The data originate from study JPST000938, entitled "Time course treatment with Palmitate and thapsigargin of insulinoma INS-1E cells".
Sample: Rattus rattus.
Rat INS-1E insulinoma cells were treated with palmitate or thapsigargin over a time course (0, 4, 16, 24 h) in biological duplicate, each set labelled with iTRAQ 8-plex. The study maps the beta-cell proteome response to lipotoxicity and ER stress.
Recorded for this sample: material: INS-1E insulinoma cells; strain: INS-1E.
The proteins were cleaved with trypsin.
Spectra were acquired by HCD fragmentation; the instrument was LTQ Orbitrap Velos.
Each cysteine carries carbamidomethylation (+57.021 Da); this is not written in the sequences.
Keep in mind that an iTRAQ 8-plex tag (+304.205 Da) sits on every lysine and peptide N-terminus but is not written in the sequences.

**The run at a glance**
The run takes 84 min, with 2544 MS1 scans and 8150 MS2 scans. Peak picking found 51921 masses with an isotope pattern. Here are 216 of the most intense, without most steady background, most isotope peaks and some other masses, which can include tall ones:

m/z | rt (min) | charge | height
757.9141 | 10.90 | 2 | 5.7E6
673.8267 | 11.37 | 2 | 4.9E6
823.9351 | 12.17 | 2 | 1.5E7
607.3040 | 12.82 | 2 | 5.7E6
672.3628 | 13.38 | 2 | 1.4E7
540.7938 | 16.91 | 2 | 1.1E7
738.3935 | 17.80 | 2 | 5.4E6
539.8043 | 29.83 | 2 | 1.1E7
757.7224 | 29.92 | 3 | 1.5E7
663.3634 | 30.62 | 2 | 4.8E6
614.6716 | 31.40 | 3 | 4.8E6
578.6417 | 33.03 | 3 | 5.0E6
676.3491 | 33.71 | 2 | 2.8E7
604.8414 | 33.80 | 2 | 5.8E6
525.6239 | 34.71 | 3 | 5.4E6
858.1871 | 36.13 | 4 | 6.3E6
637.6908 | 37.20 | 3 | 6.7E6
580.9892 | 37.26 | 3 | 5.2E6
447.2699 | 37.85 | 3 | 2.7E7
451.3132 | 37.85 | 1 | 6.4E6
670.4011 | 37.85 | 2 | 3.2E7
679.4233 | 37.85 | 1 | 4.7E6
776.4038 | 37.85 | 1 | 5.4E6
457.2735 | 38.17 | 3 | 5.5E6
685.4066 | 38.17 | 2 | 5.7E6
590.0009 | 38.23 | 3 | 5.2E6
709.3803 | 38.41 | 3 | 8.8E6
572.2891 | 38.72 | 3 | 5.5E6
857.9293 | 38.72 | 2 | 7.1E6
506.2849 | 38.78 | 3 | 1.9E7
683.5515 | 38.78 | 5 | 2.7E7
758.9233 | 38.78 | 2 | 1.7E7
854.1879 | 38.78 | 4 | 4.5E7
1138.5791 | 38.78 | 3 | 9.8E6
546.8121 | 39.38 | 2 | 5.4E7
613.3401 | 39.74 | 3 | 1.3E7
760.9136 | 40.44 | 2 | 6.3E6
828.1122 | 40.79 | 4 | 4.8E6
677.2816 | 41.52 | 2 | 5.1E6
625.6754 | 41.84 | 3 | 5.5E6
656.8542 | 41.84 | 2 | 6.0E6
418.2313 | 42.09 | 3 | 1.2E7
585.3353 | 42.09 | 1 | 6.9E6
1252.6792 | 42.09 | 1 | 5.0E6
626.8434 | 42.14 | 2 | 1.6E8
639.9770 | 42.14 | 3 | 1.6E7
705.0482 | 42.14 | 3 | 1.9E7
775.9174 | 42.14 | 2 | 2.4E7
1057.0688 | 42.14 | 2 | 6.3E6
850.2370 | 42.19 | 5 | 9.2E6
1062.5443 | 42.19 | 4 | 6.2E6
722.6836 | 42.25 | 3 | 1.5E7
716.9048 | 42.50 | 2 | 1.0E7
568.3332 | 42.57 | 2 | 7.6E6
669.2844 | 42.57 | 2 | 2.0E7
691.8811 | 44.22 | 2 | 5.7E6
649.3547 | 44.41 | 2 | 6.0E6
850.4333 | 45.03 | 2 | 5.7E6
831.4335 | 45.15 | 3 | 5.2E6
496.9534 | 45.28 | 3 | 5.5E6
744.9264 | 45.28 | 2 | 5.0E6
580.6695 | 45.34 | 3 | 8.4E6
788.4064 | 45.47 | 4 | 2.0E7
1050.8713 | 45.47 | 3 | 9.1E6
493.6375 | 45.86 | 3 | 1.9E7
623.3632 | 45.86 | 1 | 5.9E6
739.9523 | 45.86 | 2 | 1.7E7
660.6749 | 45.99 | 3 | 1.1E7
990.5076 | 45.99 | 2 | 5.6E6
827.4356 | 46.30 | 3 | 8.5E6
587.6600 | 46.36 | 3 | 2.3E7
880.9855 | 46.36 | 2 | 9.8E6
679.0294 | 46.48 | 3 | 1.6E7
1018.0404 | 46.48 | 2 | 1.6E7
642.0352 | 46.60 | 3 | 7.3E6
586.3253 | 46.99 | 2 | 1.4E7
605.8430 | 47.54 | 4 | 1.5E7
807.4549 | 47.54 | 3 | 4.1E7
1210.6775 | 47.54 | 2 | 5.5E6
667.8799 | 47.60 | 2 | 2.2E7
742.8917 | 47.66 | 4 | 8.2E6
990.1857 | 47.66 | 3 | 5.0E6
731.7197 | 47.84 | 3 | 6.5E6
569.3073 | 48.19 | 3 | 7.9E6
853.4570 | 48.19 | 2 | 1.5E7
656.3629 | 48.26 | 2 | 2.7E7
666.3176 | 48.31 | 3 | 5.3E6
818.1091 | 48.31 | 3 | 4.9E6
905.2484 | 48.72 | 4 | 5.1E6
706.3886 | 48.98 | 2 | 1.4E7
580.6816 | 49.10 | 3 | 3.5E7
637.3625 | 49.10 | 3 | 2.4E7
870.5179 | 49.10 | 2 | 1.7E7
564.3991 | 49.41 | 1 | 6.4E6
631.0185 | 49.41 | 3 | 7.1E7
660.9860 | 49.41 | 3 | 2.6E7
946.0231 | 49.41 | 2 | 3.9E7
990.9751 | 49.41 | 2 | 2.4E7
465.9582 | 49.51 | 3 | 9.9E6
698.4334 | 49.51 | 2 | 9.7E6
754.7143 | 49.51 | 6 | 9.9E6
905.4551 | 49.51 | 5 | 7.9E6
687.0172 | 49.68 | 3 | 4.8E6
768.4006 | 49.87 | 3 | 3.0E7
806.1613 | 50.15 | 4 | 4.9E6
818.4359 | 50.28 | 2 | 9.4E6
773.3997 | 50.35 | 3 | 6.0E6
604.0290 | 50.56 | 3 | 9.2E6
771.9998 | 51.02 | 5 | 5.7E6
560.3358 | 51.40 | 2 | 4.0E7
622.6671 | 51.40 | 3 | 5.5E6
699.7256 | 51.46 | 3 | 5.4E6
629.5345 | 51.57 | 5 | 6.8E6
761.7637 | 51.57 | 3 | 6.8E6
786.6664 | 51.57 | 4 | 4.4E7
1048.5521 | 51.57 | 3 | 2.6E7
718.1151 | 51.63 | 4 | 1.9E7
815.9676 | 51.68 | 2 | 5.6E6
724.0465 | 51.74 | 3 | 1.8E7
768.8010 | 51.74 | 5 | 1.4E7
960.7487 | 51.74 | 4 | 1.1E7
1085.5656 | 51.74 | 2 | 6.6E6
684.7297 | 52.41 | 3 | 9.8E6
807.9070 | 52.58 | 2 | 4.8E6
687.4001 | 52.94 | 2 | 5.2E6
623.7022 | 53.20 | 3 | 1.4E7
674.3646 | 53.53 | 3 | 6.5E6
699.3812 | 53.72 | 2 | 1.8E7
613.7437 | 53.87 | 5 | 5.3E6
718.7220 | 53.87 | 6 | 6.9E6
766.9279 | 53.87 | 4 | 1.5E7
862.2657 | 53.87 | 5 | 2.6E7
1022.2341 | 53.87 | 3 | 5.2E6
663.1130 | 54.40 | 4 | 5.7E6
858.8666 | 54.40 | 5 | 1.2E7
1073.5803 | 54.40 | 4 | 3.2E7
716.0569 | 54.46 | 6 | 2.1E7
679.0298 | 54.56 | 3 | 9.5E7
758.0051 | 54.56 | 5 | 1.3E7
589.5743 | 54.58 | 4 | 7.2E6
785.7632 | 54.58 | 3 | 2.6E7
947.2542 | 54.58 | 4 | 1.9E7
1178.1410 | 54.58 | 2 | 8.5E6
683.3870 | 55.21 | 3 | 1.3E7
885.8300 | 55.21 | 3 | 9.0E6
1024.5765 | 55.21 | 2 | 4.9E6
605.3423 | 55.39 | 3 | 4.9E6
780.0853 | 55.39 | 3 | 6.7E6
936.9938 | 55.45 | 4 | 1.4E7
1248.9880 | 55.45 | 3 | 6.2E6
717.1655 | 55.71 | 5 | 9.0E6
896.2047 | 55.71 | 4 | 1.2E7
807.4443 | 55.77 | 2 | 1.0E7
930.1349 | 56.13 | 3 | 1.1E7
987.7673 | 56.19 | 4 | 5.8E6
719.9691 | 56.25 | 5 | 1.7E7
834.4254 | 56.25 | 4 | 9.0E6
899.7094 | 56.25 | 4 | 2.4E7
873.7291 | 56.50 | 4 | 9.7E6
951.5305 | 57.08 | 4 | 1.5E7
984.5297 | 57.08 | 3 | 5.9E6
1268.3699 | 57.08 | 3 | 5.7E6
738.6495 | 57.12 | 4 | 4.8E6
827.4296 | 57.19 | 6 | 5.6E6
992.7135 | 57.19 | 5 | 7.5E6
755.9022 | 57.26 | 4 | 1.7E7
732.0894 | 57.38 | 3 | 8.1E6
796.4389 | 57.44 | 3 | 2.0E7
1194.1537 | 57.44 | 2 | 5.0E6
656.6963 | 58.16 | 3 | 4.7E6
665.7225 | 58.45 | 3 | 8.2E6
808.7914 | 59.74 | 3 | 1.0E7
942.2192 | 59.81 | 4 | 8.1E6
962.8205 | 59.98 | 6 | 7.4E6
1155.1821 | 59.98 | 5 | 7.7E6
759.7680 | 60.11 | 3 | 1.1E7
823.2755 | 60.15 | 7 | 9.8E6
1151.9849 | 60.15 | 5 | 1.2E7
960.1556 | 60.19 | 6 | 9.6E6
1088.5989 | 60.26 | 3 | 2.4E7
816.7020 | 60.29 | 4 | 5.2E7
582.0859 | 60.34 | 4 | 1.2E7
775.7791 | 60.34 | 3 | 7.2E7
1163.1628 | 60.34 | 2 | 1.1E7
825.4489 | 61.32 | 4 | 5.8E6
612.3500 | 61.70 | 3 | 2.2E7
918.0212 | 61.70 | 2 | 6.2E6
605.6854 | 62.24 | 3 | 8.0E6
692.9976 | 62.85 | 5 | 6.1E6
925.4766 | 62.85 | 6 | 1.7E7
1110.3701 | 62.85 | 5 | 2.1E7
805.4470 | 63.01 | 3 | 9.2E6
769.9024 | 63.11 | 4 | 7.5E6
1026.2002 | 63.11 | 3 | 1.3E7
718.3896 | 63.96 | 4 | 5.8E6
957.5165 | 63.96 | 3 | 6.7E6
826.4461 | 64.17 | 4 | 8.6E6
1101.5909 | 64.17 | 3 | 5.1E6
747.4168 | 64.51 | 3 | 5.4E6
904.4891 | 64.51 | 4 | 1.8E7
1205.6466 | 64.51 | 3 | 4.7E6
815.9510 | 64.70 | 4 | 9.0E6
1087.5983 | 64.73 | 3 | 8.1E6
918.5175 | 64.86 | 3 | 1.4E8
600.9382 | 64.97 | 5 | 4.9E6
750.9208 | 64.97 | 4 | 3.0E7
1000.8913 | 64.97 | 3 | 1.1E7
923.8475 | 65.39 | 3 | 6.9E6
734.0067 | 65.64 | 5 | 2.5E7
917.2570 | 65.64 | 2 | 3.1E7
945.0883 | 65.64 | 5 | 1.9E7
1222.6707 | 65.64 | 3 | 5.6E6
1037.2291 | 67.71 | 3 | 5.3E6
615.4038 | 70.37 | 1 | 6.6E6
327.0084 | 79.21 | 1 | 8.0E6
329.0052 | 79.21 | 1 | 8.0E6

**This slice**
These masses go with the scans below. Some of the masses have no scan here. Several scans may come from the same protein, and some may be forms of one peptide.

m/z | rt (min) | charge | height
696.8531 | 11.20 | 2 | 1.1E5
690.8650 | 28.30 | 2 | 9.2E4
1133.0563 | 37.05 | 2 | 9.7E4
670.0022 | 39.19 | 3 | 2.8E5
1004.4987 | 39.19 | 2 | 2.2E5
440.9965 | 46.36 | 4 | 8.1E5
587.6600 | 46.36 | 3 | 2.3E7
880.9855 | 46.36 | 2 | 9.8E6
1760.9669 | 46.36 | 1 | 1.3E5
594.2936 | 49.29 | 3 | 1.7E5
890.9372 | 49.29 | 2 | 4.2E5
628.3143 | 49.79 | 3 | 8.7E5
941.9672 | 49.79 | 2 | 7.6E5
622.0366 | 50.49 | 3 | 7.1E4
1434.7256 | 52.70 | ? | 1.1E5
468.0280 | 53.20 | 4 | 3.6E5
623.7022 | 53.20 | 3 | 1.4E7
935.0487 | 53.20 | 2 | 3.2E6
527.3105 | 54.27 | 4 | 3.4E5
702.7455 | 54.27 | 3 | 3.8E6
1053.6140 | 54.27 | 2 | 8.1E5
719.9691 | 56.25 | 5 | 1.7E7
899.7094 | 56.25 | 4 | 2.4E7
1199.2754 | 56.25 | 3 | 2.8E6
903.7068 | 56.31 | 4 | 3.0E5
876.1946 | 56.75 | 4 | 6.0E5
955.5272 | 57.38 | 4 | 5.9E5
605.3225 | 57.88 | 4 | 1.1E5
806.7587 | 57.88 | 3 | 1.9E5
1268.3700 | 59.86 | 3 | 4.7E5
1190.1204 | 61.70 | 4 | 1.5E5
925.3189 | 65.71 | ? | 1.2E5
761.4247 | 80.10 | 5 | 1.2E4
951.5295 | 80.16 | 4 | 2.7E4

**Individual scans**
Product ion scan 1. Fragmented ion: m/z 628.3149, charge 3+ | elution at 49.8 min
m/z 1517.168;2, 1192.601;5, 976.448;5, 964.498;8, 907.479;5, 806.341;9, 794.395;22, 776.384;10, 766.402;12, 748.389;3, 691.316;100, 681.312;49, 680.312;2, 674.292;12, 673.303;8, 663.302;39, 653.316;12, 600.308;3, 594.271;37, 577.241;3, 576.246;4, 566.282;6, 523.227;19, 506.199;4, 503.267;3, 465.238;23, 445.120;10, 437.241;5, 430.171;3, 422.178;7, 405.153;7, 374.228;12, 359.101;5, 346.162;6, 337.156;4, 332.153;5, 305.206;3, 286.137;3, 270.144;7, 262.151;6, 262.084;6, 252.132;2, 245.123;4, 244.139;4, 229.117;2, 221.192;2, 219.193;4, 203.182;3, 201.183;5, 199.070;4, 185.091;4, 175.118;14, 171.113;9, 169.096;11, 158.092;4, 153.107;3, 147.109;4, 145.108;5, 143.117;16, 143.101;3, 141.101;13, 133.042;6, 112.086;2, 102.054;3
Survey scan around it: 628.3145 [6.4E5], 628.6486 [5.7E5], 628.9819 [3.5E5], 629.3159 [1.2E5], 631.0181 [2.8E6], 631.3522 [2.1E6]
Identified fragments: 175.118 -> y1; 262.151 -> y2; 422.178 -> y3; 523.227 -> y4; 691.316 -> y6; 346.162 -> y6^2; 806.341 -> y7; 976.448 -> y9; 465.238 -> b1; 594.271 -> b2; 681.312 -> b3; 794.395 -> b4; 907.479 -> b5; 964.498 -> b6; 1192.601 -> b8; 158.092 -> y1-NH3; 244.139 -> y2-H2O; 245.123 -> y2-NH3; 405.153 -> y3-NH3; 506.199 -> y4-NH3; 576.246 -> y5-H2O; 577.241 -> y5-NH3; 673.303 -> y6-H2O; 674.292 -> y6-NH3; 337.156 -> y6-H2O^2; 663.302 -> b3-H2O; 776.384 -> b4-H2O; 437.241 -> a1; 566.282 -> a2; 653.316 -> a3; 766.402 -> a4; 141.101 -> PA-CO internal; 143.117 -> LG-CO internal; 169.096 -> PA internal; 171.113 -> LG internal; 229.117 -> LD internal; 252.132 -> PAT-H2O internal; 262.084 -> TC internal; 270.144 -> PAT internal; 286.137 -> GLD internal; 430.171 -> PATC internal; 102.054 -> imm. E; 112.086 -> imm. R-NH3; 133.042 -> imm. C(cam); 305.206 -> tag ion
Top hit: CESLLGLDPATCSR
Match confidence: 0.99

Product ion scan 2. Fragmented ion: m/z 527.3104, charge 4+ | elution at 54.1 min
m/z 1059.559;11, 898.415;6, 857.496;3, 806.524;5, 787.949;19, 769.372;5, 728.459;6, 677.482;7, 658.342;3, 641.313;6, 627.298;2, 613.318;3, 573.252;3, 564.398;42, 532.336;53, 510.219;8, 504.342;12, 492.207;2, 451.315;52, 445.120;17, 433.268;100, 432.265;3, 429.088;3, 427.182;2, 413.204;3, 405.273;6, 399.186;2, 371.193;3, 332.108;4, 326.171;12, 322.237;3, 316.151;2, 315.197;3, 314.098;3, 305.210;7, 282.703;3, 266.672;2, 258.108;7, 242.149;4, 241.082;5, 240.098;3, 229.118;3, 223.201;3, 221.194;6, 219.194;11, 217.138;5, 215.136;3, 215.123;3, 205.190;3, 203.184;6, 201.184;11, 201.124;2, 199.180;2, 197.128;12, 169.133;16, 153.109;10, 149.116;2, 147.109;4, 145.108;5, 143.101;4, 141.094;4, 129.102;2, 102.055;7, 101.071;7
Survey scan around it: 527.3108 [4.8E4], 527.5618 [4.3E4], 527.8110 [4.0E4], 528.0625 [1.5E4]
Identified fragments: 451.315 -> y1; 564.398 -> y2; 282.703 -> y2^2; 677.482 -> y3; 806.524 -> y4; 787.949 -> y11^2; 433.268 -> b1; 532.336 -> b2; 728.459 -> b4; 857.496 -> b5; 1059.559 -> b7; 405.273 -> a1; 504.342 -> a2; 169.133 -> VP-CO internal; 197.128 -> VP internal; 201.124 -> VE-CO internal; 229.118 -> VE internal; 240.098 -> QE-H2O internal; 242.149 -> LQ internal; 258.108 -> QE internal; 314.098 -> ESD-H2O internal; 316.151 -> VES internal; 326.171 -> PVE internal; 332.108 -> ESD internal; 371.193 -> LQE internal; 413.204 -> PVES internal; 641.313 -> PVESDL internal; 101.071 -> imm. Q; 102.055 -> imm. E; 305.210 -> tag ion
Top hit: QVPVESDLQEIIK
Match confidence: 0.99

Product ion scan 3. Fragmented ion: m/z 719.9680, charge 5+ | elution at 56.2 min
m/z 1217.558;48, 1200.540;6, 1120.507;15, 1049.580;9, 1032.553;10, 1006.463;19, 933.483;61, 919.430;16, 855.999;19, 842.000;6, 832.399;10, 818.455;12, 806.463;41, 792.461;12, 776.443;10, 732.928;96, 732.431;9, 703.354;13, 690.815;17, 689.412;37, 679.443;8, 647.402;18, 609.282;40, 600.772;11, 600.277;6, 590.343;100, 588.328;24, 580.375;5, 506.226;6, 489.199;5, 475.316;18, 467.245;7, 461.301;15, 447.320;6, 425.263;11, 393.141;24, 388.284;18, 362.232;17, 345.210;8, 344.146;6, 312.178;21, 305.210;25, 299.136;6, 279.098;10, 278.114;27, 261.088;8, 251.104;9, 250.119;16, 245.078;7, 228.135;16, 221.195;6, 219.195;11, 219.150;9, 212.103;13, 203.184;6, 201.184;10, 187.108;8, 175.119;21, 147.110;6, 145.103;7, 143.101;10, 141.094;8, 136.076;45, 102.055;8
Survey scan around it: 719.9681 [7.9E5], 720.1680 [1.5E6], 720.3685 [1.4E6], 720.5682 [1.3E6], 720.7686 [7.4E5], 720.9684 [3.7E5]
Identified fragments: 175.119 -> y1; 312.178 -> y2; 425.263 -> y3; 588.328 -> y4; 703.354 -> y5; 832.399 -> y6; 919.430 -> y7; 1006.463 -> y8; 1120.507 -> y9; 1217.558 -> y10; 609.282 -> y10^2; 690.815 -> y11^2; 362.232 -> b1; 475.316 -> b2; 590.343 -> b3; 689.412 -> b4; 818.455 -> b5; 933.483 -> b6; 1032.553 -> b7; 732.928 -> b8^2; 806.463 -> b9^2; 855.999 -> b10^2; 1200.540 -> y10-NH3; 600.277 -> y10-H2O^2; 600.772 -> y10-NH3^2; 447.320 -> a2; 212.103 -> PN internal; 228.135 -> IN internal; 245.078 -> ED internal; 250.119 -> NY-CO internal; 251.104 -> YD-CO internal; 278.114 -> NY internal; 279.098 -> YD internal; 299.136 -> PNS internal; 344.146 -> DVE internal; 393.141 -> NYD internal; 506.226 -> INYD internal; 580.375 -> KF internal; 647.402 -> DVK internal; 679.443 -> VKF internal; 776.443 -> EDVK internal; 102.055 -> imm. E; 136.076 -> imm. Y; 305.210 -> tag ion
Top hit: GLDVEDVKFVINYDYPNSSEDYIHR
Match confidence: 0.99

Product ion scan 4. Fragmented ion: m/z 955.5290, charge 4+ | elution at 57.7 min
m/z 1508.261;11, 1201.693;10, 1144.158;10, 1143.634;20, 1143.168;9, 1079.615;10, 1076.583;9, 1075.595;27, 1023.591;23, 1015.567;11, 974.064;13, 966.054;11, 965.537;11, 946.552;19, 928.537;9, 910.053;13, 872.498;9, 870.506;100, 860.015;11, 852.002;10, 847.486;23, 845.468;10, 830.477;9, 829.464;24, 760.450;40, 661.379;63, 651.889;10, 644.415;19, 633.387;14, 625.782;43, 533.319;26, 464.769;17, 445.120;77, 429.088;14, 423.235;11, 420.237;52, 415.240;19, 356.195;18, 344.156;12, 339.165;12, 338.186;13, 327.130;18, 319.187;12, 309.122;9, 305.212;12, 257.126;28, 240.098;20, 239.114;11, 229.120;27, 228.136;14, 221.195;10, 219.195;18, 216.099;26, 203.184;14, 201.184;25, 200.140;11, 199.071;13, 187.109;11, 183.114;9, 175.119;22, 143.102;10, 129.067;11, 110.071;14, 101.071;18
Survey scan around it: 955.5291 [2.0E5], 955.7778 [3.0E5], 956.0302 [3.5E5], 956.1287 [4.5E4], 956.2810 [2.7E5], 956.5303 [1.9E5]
Identified fragments: no ion series assigned
Top hit: no reliable match

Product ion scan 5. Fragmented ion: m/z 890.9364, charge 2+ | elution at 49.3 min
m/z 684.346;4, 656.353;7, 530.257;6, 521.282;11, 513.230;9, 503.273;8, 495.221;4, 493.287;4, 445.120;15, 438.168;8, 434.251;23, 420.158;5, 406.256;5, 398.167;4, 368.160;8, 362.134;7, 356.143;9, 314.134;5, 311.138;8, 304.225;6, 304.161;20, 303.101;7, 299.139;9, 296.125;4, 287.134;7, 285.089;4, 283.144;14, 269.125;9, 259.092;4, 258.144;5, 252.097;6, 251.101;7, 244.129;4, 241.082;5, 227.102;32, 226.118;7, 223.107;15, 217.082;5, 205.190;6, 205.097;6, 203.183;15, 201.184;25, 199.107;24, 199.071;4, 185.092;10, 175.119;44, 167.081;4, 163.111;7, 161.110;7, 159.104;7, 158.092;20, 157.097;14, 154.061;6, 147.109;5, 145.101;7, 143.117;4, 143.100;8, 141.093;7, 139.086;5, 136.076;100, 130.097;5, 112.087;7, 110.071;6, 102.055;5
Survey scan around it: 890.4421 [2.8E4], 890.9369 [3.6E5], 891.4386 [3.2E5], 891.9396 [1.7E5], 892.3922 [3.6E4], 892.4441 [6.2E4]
Identified fragments: 175.119 -> y1; 304.161 -> y2; 530.257 -> y4; 434.251 -> b1; 521.282 -> b2; 684.346 -> b3; 158.092 -> y1-NH3; 287.134 -> y2-NH3; 513.230 -> y4-NH3; 503.273 -> b2-H2O; 406.256 -> a1; 493.287 -> a2; 656.353 -> a3; 258.144 -> GLS internal; 296.125 -> SPE-H2O internal; 314.134 -> SPE internal; 356.143 -> PEE internal; 368.160 -> YFG internal; 102.055 -> imm. E; 112.087 -> imm. R-NH3; 136.076 -> imm. Y
Top hit: ESYYFGLSPEER
Match confidence: 0.99

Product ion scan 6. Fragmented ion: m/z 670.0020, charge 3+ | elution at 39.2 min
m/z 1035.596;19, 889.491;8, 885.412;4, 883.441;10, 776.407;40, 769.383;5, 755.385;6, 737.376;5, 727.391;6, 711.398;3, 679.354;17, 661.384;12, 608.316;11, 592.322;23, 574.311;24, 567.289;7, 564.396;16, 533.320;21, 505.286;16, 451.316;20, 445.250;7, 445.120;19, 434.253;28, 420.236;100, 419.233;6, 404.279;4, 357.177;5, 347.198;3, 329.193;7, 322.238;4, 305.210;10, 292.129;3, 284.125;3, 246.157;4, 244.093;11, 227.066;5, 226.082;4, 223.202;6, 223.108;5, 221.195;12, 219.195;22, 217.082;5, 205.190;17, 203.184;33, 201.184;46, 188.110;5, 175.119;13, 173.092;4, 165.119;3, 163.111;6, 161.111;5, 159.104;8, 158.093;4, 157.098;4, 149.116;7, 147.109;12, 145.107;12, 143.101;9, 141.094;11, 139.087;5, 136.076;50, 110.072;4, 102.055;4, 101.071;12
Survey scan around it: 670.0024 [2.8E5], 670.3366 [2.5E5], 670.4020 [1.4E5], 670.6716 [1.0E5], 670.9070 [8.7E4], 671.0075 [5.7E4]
Identified fragments: 175.119 -> y1; 246.157 -> y2; 347.198 -> y3; 567.289 -> y5; 769.383 -> y7; 434.253 -> b1; 505.286 -> b2; 592.322 -> b3; 755.385 -> b4; 883.441 -> b5; 158.093 -> y1-NH3; 329.193 -> y3-H2O; 574.311 -> b3-H2O; 737.376 -> b4-H2O; 727.391 -> a4; 357.177 -> LQD internal; 101.071 -> imm. Q; 102.055 -> imm. E; 136.076 -> imm. Y; 305.210 -> tag ion
Top hit: EASYQLQDTTGYTAR
Match confidence: 0.99

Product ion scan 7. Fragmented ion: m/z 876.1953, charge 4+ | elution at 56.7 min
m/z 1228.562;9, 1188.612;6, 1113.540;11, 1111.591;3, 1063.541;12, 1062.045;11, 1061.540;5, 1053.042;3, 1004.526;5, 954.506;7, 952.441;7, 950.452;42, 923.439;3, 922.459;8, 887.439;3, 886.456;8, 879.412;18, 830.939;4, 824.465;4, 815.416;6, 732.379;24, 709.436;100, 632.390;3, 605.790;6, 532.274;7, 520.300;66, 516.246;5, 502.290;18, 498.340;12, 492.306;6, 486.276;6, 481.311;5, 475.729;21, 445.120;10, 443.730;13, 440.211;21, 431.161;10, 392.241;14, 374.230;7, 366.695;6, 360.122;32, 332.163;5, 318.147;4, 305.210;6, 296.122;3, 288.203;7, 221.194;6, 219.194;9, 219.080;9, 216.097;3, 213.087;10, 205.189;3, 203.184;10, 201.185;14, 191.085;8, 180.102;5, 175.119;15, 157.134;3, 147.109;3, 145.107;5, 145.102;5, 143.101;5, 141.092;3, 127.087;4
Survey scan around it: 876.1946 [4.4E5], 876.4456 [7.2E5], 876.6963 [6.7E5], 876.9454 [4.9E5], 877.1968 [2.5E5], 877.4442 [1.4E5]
Identified fragments: 175.119 -> y1; 288.203 -> y2; 498.340 -> y4; 709.436 -> y6; 824.465 -> y7; 1113.540 -> y9; 1228.562 -> y10; 830.939 -> y11^2; 1004.526 -> y14^2; 1061.540 -> y15^2; 392.241 -> b1; 520.300 -> b2; 732.379 -> b4; 879.412 -> b5; 950.452 -> b6; 1063.541 -> b7; 481.311 -> y4-NH3; 605.790 -> y10-H2O^2; 1053.042 -> y15-NH3^2; 502.290 -> b2-H2O; 815.416 -> b5-CH4SO; 886.456 -> b6-CH4SO; 492.306 -> a2; 922.459 -> a6; 191.085 -> M(+15.99)A-CO internal; 213.087 -> PD internal; 216.097 -> NT internal; 219.080 -> M(+15.99)A internal; 318.147 -> M(+15.99)AV internal; 332.163 -> M(+15.99)AI internal; 360.122 -> PDM(+15.99) internal; 431.161 -> PDM(+15.99)A internal; 305.210 -> tag ion; 1062.045 -> y15^2 isotope
Top hit: SQPDM(+15.99)AIM(+15.99)AVNTFVKDCEDPNPLIR
Match confidence: 0.99

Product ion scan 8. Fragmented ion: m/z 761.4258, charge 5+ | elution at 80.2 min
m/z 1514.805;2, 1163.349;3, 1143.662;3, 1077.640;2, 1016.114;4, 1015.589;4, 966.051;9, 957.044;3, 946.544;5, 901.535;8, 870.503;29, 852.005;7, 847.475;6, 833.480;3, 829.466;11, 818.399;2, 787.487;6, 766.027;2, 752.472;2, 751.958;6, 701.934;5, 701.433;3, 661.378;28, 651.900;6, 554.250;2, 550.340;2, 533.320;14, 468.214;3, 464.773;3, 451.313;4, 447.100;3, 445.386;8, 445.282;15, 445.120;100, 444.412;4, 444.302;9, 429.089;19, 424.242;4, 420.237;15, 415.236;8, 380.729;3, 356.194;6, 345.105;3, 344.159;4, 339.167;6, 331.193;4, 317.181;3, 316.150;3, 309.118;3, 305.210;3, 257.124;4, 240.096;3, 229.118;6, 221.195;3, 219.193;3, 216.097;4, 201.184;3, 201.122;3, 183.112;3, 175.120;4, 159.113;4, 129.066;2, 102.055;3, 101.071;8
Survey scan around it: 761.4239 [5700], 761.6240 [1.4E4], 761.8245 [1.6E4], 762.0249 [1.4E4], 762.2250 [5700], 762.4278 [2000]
Identified fragments: 175.120 -> y1; 870.503 -> y8; 651.900 -> y9^2; 701.433 -> y10^2; 751.958 -> y11^2; 787.487 -> y12^2; 852.005 -> y13^2; 901.535 -> y14^2; 966.051 -> y15^2; 1015.589 -> y16^2; 1143.662 -> y18^2; 420.237 -> b1; 533.320 -> b2; 661.378 -> b3; 847.475 -> b5; 946.544 -> b6; 957.044 -> y15-H2O^2; 829.466 -> b5-H2O; 316.150 -> SVE internal; 344.159 -> SQQ internal; 356.194 -> QQV internal; 101.071 -> imm. Q; 102.055 -> imm. E; 305.210 -> tag ion; 701.934 -> y10^2 isotope; 752.472 -> y11^2 isotope
Top hit: DLQVSVESQQVQQVEVEATVKPELTAALR
Match confidence: 0.99

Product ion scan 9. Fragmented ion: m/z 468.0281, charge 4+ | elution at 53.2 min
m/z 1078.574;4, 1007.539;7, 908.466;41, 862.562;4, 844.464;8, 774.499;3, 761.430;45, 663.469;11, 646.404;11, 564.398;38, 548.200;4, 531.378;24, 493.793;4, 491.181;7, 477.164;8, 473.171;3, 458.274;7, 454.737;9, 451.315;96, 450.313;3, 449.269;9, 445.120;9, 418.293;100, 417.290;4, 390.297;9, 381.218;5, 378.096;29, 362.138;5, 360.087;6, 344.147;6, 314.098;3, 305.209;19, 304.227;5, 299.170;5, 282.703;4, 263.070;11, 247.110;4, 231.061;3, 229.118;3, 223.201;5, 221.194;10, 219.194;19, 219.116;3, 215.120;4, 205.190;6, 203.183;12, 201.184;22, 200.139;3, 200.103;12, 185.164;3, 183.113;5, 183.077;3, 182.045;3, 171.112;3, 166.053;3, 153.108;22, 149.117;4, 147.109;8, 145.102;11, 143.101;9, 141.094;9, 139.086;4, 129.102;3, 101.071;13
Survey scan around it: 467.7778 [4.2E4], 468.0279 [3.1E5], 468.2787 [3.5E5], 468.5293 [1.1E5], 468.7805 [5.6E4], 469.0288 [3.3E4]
Identified fragments: 451.315 -> y1; 564.398 -> y2; 282.703 -> y2^2; 663.469 -> y3; 862.562 -> y5; 418.293 -> b1; 531.378 -> b2; 646.404 -> b3; 761.430 -> b4; 908.466 -> b5; 1007.539 -> b6; 1078.574 -> b7; 774.499 -> y4-NH3; 844.464 -> b5-CH4SO; 390.297 -> a1; 171.112 -> VA internal; 200.103 -> AQ internal; 219.116 -> M(+15.99)V-CO internal; 229.118 -> ID internal; 231.061 -> DD internal; 247.110 -> M(+15.99)V internal; 263.070 -> DM(+15.99) internal; 299.170 -> VAQ internal; 344.147 -> IDD internal; 362.138 -> DM(+15.99)V internal; 378.096 -> DDM(+15.99) internal; 477.164 -> DDM(+15.99)V internal; 491.181 -> IDDM(+15.99) internal; 101.071 -> imm. Q; 305.209 -> tag ion
Top hit: LIDDM(+15.99)VAQVLK
Match confidence: 0.99

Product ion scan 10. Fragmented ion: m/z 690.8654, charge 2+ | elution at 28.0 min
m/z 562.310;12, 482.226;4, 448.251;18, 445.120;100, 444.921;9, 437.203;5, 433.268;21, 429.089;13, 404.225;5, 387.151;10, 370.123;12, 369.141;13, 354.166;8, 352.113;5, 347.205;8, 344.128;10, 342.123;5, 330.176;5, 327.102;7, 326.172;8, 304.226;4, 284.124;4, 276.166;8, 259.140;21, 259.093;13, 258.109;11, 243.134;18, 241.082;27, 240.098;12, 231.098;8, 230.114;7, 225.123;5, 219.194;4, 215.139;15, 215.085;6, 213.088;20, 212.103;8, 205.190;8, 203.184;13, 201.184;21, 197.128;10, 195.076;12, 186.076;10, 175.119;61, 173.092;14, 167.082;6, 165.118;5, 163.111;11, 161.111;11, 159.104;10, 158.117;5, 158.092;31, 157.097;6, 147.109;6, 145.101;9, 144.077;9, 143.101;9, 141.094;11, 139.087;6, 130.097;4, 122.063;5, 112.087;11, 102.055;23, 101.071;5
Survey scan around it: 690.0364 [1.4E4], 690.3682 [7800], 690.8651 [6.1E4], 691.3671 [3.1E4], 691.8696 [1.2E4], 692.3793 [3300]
Identified fragments: 175.119 -> y1; 276.166 -> y2; 347.205 -> y3; 448.251 -> y4; 433.268 -> b1; 562.310 -> b2; 158.092 -> y1-NH3; 259.140 -> y2-NH3; 330.176 -> y3-NH3; 101.071 -> imm. Q; 102.055 -> imm. E; 112.087 -> imm. R-NH3
Top hit: QEELETATR
Match confidence: 0.99

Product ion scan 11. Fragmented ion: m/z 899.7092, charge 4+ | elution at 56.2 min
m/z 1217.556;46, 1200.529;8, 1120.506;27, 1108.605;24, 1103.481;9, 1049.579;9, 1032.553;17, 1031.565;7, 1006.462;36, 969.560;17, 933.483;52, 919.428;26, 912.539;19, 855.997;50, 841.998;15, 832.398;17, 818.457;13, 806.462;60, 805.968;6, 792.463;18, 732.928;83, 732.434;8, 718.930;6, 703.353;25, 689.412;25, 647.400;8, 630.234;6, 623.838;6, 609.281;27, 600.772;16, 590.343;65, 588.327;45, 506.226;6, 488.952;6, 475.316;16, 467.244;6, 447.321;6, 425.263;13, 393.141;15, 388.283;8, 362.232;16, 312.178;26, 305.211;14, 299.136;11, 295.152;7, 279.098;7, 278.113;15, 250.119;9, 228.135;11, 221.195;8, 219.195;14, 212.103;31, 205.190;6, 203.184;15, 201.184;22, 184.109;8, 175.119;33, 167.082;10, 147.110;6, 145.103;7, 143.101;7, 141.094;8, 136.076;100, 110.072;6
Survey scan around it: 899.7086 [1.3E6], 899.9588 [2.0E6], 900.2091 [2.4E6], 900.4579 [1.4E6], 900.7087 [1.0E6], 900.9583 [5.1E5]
Same neutral mass as scan 3, at another charge and at about the same time. Recurring here: that scan's y4, y5, y6, y7, y8, y9, y10 and y10^2.
Identified fragments: 175.119 -> y1; 312.178 -> y2; 425.263 -> y3; 588.327 -> y4; 703.353 -> y5; 832.398 -> y6; 919.428 -> y7; 1006.462 -> y8; 1120.506 -> y9; 1217.556 -> y10; 609.281 -> y10^2; 362.232 -> b1; 475.316 -> b2; 590.343 -> b3; 689.412 -> b4; 818.457 -> b5; 933.483 -> b6; 1032.553 -> b7; 732.928 -> b8^2; 806.462 -> b9^2; 855.997 -> b10^2; 912.539 -> b11^2; 969.560 -> b12^2; 1108.605 -> b14^2; 295.152 -> y2-NH3; 1103.481 -> y9-NH3; 1200.529 -> y10-NH3; 600.772 -> y10-NH3^2; 447.321 -> a2; 184.109 -> PN-CO internal; 212.103 -> PN internal; 228.135 -> IN internal; 250.119 -> NY-CO internal; 278.113 -> NY internal; 279.098 -> YD internal; 299.136 -> PNS internal; 393.141 -> NYD internal; 506.226 -> INYD internal; 630.234 -> PNSSED internal; 647.400 -> DVK internal; 110.072 -> imm. H; 136.076 -> imm. Y; 305.211 -> tag ion
Top hit: GLDVEDVKFVINYDYPNSSEDYIHR
Match confidence: 0.99

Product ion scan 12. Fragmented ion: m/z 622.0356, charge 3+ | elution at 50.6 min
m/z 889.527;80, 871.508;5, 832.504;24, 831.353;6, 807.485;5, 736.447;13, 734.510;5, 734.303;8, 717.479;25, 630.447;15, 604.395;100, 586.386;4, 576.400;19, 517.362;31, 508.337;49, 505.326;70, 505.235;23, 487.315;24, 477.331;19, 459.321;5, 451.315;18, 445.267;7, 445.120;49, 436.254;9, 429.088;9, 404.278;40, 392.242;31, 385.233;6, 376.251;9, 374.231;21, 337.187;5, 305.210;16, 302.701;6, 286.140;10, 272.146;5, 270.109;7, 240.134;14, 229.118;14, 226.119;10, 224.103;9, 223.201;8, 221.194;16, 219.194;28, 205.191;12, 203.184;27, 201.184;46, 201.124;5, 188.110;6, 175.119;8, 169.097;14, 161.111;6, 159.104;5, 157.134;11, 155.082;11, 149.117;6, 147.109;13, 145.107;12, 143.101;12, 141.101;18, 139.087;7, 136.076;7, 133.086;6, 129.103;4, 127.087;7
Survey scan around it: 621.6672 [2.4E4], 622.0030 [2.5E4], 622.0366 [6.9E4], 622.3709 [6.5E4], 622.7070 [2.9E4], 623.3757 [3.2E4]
Identified fragments: 451.315 -> y1; 508.337 -> y2; 736.447 -> y4; 807.485 -> y5; 392.242 -> b1; 505.326 -> b2; 604.395 -> b3; 717.479 -> b4; 832.504 -> b5; 889.527 -> b6; 487.315 -> b2-H2O; 586.386 -> b3-H2O; 871.508 -> b6-H2O; 477.331 -> a2; 576.400 -> a3; 127.087 -> GP-CO internal; 141.101 -> PA-CO internal; 155.082 -> GP internal; 169.097 -> PA internal; 201.124 -> LD-CO internal; 226.119 -> GPA internal; 229.118 -> LD internal; 240.134 -> PAA internal; 270.109 -> DGP internal; 286.140 -> LDG internal; 305.210 -> tag ion
Top hit: SLVLDGPAALDGK
Match confidence: 0.99

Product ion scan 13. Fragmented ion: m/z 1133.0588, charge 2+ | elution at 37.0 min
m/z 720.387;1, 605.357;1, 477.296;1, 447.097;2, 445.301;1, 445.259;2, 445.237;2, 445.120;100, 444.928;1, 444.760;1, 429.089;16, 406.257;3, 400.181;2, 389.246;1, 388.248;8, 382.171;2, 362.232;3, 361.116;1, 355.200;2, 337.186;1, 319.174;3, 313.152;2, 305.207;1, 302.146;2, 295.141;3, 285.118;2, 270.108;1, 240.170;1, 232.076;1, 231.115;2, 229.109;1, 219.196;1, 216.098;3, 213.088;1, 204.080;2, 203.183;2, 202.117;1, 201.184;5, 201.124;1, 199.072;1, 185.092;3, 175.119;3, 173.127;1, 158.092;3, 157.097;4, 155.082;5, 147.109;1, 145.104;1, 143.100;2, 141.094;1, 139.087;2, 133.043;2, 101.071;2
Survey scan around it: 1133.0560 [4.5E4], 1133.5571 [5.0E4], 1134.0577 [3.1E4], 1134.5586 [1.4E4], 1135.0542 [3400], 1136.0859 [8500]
Identified fragments: no ion series assigned
Top hit: not identified

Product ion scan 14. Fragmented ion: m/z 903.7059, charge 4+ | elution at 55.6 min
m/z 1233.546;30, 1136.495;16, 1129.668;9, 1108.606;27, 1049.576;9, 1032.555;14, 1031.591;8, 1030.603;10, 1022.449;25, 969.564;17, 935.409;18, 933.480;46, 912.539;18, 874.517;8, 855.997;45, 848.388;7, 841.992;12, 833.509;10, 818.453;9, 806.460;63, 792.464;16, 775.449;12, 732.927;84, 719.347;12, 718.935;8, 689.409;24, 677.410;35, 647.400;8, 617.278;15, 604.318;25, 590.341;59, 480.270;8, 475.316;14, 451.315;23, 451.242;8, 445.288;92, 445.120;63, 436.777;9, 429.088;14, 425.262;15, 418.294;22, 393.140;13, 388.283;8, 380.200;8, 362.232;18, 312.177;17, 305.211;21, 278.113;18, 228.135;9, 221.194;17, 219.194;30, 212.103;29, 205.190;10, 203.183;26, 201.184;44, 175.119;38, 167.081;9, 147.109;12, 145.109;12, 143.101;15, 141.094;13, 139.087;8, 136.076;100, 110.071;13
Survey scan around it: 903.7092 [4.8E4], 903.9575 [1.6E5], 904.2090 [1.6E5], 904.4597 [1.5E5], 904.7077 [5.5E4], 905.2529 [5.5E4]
Identified fragments: no ion series assigned
Top hit: no peptide assigned

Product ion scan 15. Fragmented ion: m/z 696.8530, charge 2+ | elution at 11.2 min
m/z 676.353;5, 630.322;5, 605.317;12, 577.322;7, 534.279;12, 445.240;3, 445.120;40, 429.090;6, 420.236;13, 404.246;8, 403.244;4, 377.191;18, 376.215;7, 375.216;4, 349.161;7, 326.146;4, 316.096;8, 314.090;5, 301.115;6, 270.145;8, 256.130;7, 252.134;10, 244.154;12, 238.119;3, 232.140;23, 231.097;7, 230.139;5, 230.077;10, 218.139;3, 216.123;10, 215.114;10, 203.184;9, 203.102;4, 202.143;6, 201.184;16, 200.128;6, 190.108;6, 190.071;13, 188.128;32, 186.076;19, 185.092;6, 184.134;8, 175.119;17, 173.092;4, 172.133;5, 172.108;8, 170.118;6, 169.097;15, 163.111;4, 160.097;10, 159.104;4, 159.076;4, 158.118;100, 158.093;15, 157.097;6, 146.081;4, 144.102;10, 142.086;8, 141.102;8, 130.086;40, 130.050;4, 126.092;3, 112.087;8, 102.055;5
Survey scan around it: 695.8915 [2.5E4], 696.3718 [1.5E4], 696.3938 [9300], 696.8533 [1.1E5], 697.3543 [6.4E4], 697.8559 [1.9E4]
Identified fragments: 175.119 -> y1; 232.140 -> y2; 630.322 -> y6; 420.236 -> b1; 534.279 -> b3; 605.317 -> b4; 676.353 -> b5; 158.093 -> y1-NH3; 215.114 -> y2-NH3; 577.322 -> a4; 102.055 -> imm. E; 112.087 -> imm. R-NH3
Top hit: DGGAASPATEGR
Match confidence: 0.99

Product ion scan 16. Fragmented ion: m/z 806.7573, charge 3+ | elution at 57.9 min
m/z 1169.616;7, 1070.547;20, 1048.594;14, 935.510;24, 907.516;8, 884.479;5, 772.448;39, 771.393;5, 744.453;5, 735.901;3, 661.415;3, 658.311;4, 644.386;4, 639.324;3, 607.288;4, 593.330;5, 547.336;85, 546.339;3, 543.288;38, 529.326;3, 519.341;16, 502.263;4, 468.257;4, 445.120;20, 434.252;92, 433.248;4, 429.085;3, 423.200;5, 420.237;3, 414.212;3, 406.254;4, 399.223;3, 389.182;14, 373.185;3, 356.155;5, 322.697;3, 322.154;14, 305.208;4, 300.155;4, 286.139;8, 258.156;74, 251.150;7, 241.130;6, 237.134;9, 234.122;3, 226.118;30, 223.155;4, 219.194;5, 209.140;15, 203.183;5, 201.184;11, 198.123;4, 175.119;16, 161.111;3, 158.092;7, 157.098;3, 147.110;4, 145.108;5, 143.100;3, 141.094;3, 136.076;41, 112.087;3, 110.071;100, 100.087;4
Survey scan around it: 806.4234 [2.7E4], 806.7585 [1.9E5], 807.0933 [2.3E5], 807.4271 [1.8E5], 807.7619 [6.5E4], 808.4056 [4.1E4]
Identified fragments: 175.119 -> y1; 322.154 -> y2; 607.288 -> y5; 434.252 -> b1; 547.336 -> b2; 644.386 -> b3; 772.448 -> b4; 935.510 -> b5; 1048.594 -> b6; 593.330 -> b7^2; 735.901 -> b10^2; 158.092 -> y1-NH3; 258.156 -> y2-CH4SO; 373.185 -> y3-CH4SO; 543.288 -> y5-CH4SO; 658.311 -> y6-CH4SO; 771.393 -> y7-CH4SO; 884.479 -> y8-CH4SO; 1070.547 -> y10-CH4SO; 1169.616 -> y11-CH4SO; 529.326 -> b2-H2O; 406.254 -> a1; 519.341 -> a2; 744.453 -> a4; 907.516 -> a5; 157.098 -> VG internal; 198.123 -> PQ-CO internal; 209.140 -> HV-CO internal; 223.155 -> LH-CO internal; 226.118 -> PQ internal; 237.134 -> HV internal; 251.150 -> LH internal; 286.139 -> VGE internal; 300.155 -> GEI internal; 389.182 -> PQY internal; 399.223 -> VGEI internal; 414.212 -> YLH internal; 423.200 -> HVGE internal; 502.263 -> IPQY internal; 639.324 -> PQYLH internal; 110.071 -> imm. H; 112.087 -> imm. R-NH3; 136.076 -> imm. Y; 305.208 -> tag ion
Top hit: EIPQYLHVGEIIDGIDM(+15.99)R
Match confidence: 0.99

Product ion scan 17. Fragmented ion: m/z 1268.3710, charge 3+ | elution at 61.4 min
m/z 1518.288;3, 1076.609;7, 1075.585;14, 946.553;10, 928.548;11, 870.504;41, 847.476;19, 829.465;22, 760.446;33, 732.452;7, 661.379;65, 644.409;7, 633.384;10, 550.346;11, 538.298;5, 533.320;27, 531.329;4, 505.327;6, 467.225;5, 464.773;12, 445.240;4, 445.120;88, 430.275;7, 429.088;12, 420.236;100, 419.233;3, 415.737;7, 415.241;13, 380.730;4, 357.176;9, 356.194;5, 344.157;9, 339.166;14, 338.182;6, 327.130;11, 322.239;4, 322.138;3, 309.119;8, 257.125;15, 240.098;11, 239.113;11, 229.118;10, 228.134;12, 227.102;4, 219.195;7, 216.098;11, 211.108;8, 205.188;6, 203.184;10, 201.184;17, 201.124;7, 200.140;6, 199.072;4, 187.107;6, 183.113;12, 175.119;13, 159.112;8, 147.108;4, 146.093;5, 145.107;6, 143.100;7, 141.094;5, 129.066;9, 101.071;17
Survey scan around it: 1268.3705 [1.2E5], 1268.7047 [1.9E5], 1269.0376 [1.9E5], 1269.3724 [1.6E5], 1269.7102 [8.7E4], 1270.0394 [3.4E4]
Same neutral mass as scan 8, in a different charge state, but 19 min earlier. Recurring here: that scan's b1, b2, b3, b5, b6, y1 and y8.
Identified fragments: 175.119 -> y1; 430.275 -> y4; 531.329 -> y5; 644.409 -> y6; 870.504 -> y8; 420.236 -> b1; 533.320 -> b2; 661.379 -> b3; 760.446 -> b4; 847.476 -> b5; 946.553 -> b6; 1075.585 -> b7; 829.465 -> b5-H2O; 928.548 -> b6-H2O; 505.327 -> a2; 633.384 -> a3; 732.452 -> a4; 159.112 -> VS-CO internal; 183.113 -> TV-H2O internal; 187.107 -> VS internal; 200.140 -> QV-CO internal; 201.124 -> TV internal; 211.108 -> VE-H2O internal; 216.098 -> SQ internal; 227.102 -> PE internal; 228.134 -> QV internal; 229.118 -> VE internal; 257.125 -> QQ internal; 339.166 -> QVE-H2O internal; 344.157 -> SQQ internal; 356.194 -> QQV internal; 357.176 -> QVE internal; 101.071 -> imm. Q
Top hit: DLQVSVESQQVQQVEVEATVKPELTAALR
Match confidence: 0.90

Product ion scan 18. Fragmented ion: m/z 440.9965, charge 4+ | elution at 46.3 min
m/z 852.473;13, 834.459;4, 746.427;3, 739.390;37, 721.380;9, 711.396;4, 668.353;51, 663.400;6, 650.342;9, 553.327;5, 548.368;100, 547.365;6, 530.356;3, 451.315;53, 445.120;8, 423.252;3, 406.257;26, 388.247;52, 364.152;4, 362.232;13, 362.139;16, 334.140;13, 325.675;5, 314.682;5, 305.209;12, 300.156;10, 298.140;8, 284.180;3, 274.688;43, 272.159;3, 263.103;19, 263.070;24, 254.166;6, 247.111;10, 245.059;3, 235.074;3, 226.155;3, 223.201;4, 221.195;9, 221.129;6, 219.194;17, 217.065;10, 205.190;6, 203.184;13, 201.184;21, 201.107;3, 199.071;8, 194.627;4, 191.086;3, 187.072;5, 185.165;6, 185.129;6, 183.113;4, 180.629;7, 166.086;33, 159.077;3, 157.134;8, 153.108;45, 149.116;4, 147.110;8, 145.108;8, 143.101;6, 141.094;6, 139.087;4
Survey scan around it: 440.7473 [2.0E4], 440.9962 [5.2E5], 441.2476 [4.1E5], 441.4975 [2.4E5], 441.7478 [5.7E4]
Identified fragments: 451.315 -> y1; 548.368 -> y2; 274.688 -> y2^2; 663.400 -> y3; 406.257 -> b1; 553.327 -> b2; 668.353 -> b3; 739.390 -> b4; 852.473 -> b5; 530.356 -> y2-H2O; 746.427 -> y4-CH4SO; 650.342 -> b3-H2O; 721.380 -> b4-H2O; 834.459 -> b5-H2O; 711.396 -> a4; 157.134 -> AI-CO internal; 159.077 -> DA-CO internal; 185.129 -> AI internal; 187.072 -> DA internal; 235.074 -> M(+15.99)D-CO internal; 247.111 -> VM(+15.99) internal; 263.070 -> M(+15.99)D internal; 263.103 -> FD internal; 300.156 -> DAI internal; 334.140 -> FDA internal; 362.139 -> VM(+15.99)D internal; 305.209 -> tag ion
Top hit: TFDAIVM(+15.99)DPK
Match confidence: 0.99

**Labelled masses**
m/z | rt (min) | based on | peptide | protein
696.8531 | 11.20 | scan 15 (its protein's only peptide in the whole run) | DGGAASPATEGR | Clasp1 (rests on one peptide)
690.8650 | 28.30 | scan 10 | QEELETATR | Gpd2
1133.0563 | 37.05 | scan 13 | unknown | -
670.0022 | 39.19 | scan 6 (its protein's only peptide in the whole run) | EASYQLQDTTGYTAR | Iqsec2 (rests on one peptide)
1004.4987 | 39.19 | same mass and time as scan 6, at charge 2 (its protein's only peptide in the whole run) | EASYQLQDTTGYTAR | Iqsec2 (rests on one peptide)
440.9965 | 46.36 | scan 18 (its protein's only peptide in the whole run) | TFDAIVM(+15.99)DPK | Pdia4 (rests on one peptide)
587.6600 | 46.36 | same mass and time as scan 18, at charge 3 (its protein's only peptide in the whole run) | TFDAIVM(+15.99)DPK | Pdia4 (rests on one peptide)
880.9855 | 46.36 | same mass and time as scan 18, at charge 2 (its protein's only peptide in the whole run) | TFDAIVM(+15.99)DPK | Pdia4 (rests on one peptide)
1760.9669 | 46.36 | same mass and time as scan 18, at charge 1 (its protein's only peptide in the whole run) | TFDAIVM(+15.99)DPK | Pdia4 (rests on one peptide)
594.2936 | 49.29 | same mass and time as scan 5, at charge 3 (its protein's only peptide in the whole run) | ESYYFGLSPEER | Otud4 (rests on one peptide)
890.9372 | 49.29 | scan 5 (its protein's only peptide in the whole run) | ESYYFGLSPEER | Otud4 (rests on one peptide)
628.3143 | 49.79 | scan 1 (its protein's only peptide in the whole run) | CESLLGLDPATCSR | Fam91a1 (rests on one peptide)
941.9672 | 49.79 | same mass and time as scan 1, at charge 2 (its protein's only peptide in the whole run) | CESLLGLDPATCSR | Fam91a1 (rests on one peptide)
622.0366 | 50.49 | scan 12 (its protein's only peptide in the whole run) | SLVLDGPAALDGK | Magi1 (rests on one peptide)
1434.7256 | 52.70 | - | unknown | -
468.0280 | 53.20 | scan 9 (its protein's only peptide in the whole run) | LIDDM(+15.99)VAQVLK | Idh2 (rests on one peptide)
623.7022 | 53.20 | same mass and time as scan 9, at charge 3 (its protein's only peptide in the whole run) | LIDDM(+15.99)VAQVLK | Idh2 (rests on one peptide)
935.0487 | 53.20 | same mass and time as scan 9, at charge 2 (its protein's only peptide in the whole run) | LIDDM(+15.99)VAQVLK | Idh2 (rests on one peptide)
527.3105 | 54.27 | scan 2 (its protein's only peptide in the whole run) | QVPVESDLQEIIK | Stk4 (rests on one peptide)
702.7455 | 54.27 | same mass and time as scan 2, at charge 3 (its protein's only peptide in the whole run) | QVPVESDLQEIIK | Stk4 (rests on one peptide)
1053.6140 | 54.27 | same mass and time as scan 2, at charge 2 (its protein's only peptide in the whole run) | QVPVESDLQEIIK | Stk4 (rests on one peptide)
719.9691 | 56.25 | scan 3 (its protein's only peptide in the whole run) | GLDVEDVKFVINYDYPNSSEDYIHR | Ddx5 (rests on one peptide)
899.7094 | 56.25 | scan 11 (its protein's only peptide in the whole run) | GLDVEDVKFVINYDYPNSSEDYIHR | Ddx5 (rests on one peptide)
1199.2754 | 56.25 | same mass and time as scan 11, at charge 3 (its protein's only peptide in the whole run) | GLDVEDVKFVINYDYPNSSEDYIHR | Ddx5 (rests on one peptide)
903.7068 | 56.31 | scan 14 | unknown | -
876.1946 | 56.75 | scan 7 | SQPDM(+15.99)AIM(+15.99)AVNTFVKDCEDPNPLIR | Ap1b1
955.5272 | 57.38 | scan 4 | unknown | -
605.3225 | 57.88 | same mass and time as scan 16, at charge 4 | EIPQYLHVGEIIDGIDM(+15.99)R | Cemip2
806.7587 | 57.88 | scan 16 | EIPQYLHVGEIIDGIDM(+15.99)R | Cemip2
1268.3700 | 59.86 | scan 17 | DLQVSVESQQVQQVEVEATVKPELTAALR | Prph
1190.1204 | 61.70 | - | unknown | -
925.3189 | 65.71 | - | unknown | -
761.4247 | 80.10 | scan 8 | DLQVSVESQQVQQVEVEATVKPELTAALR | Prph
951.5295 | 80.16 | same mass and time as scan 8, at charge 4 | DLQVSVESQQVQQVEVEATVKPELTAALR | Prph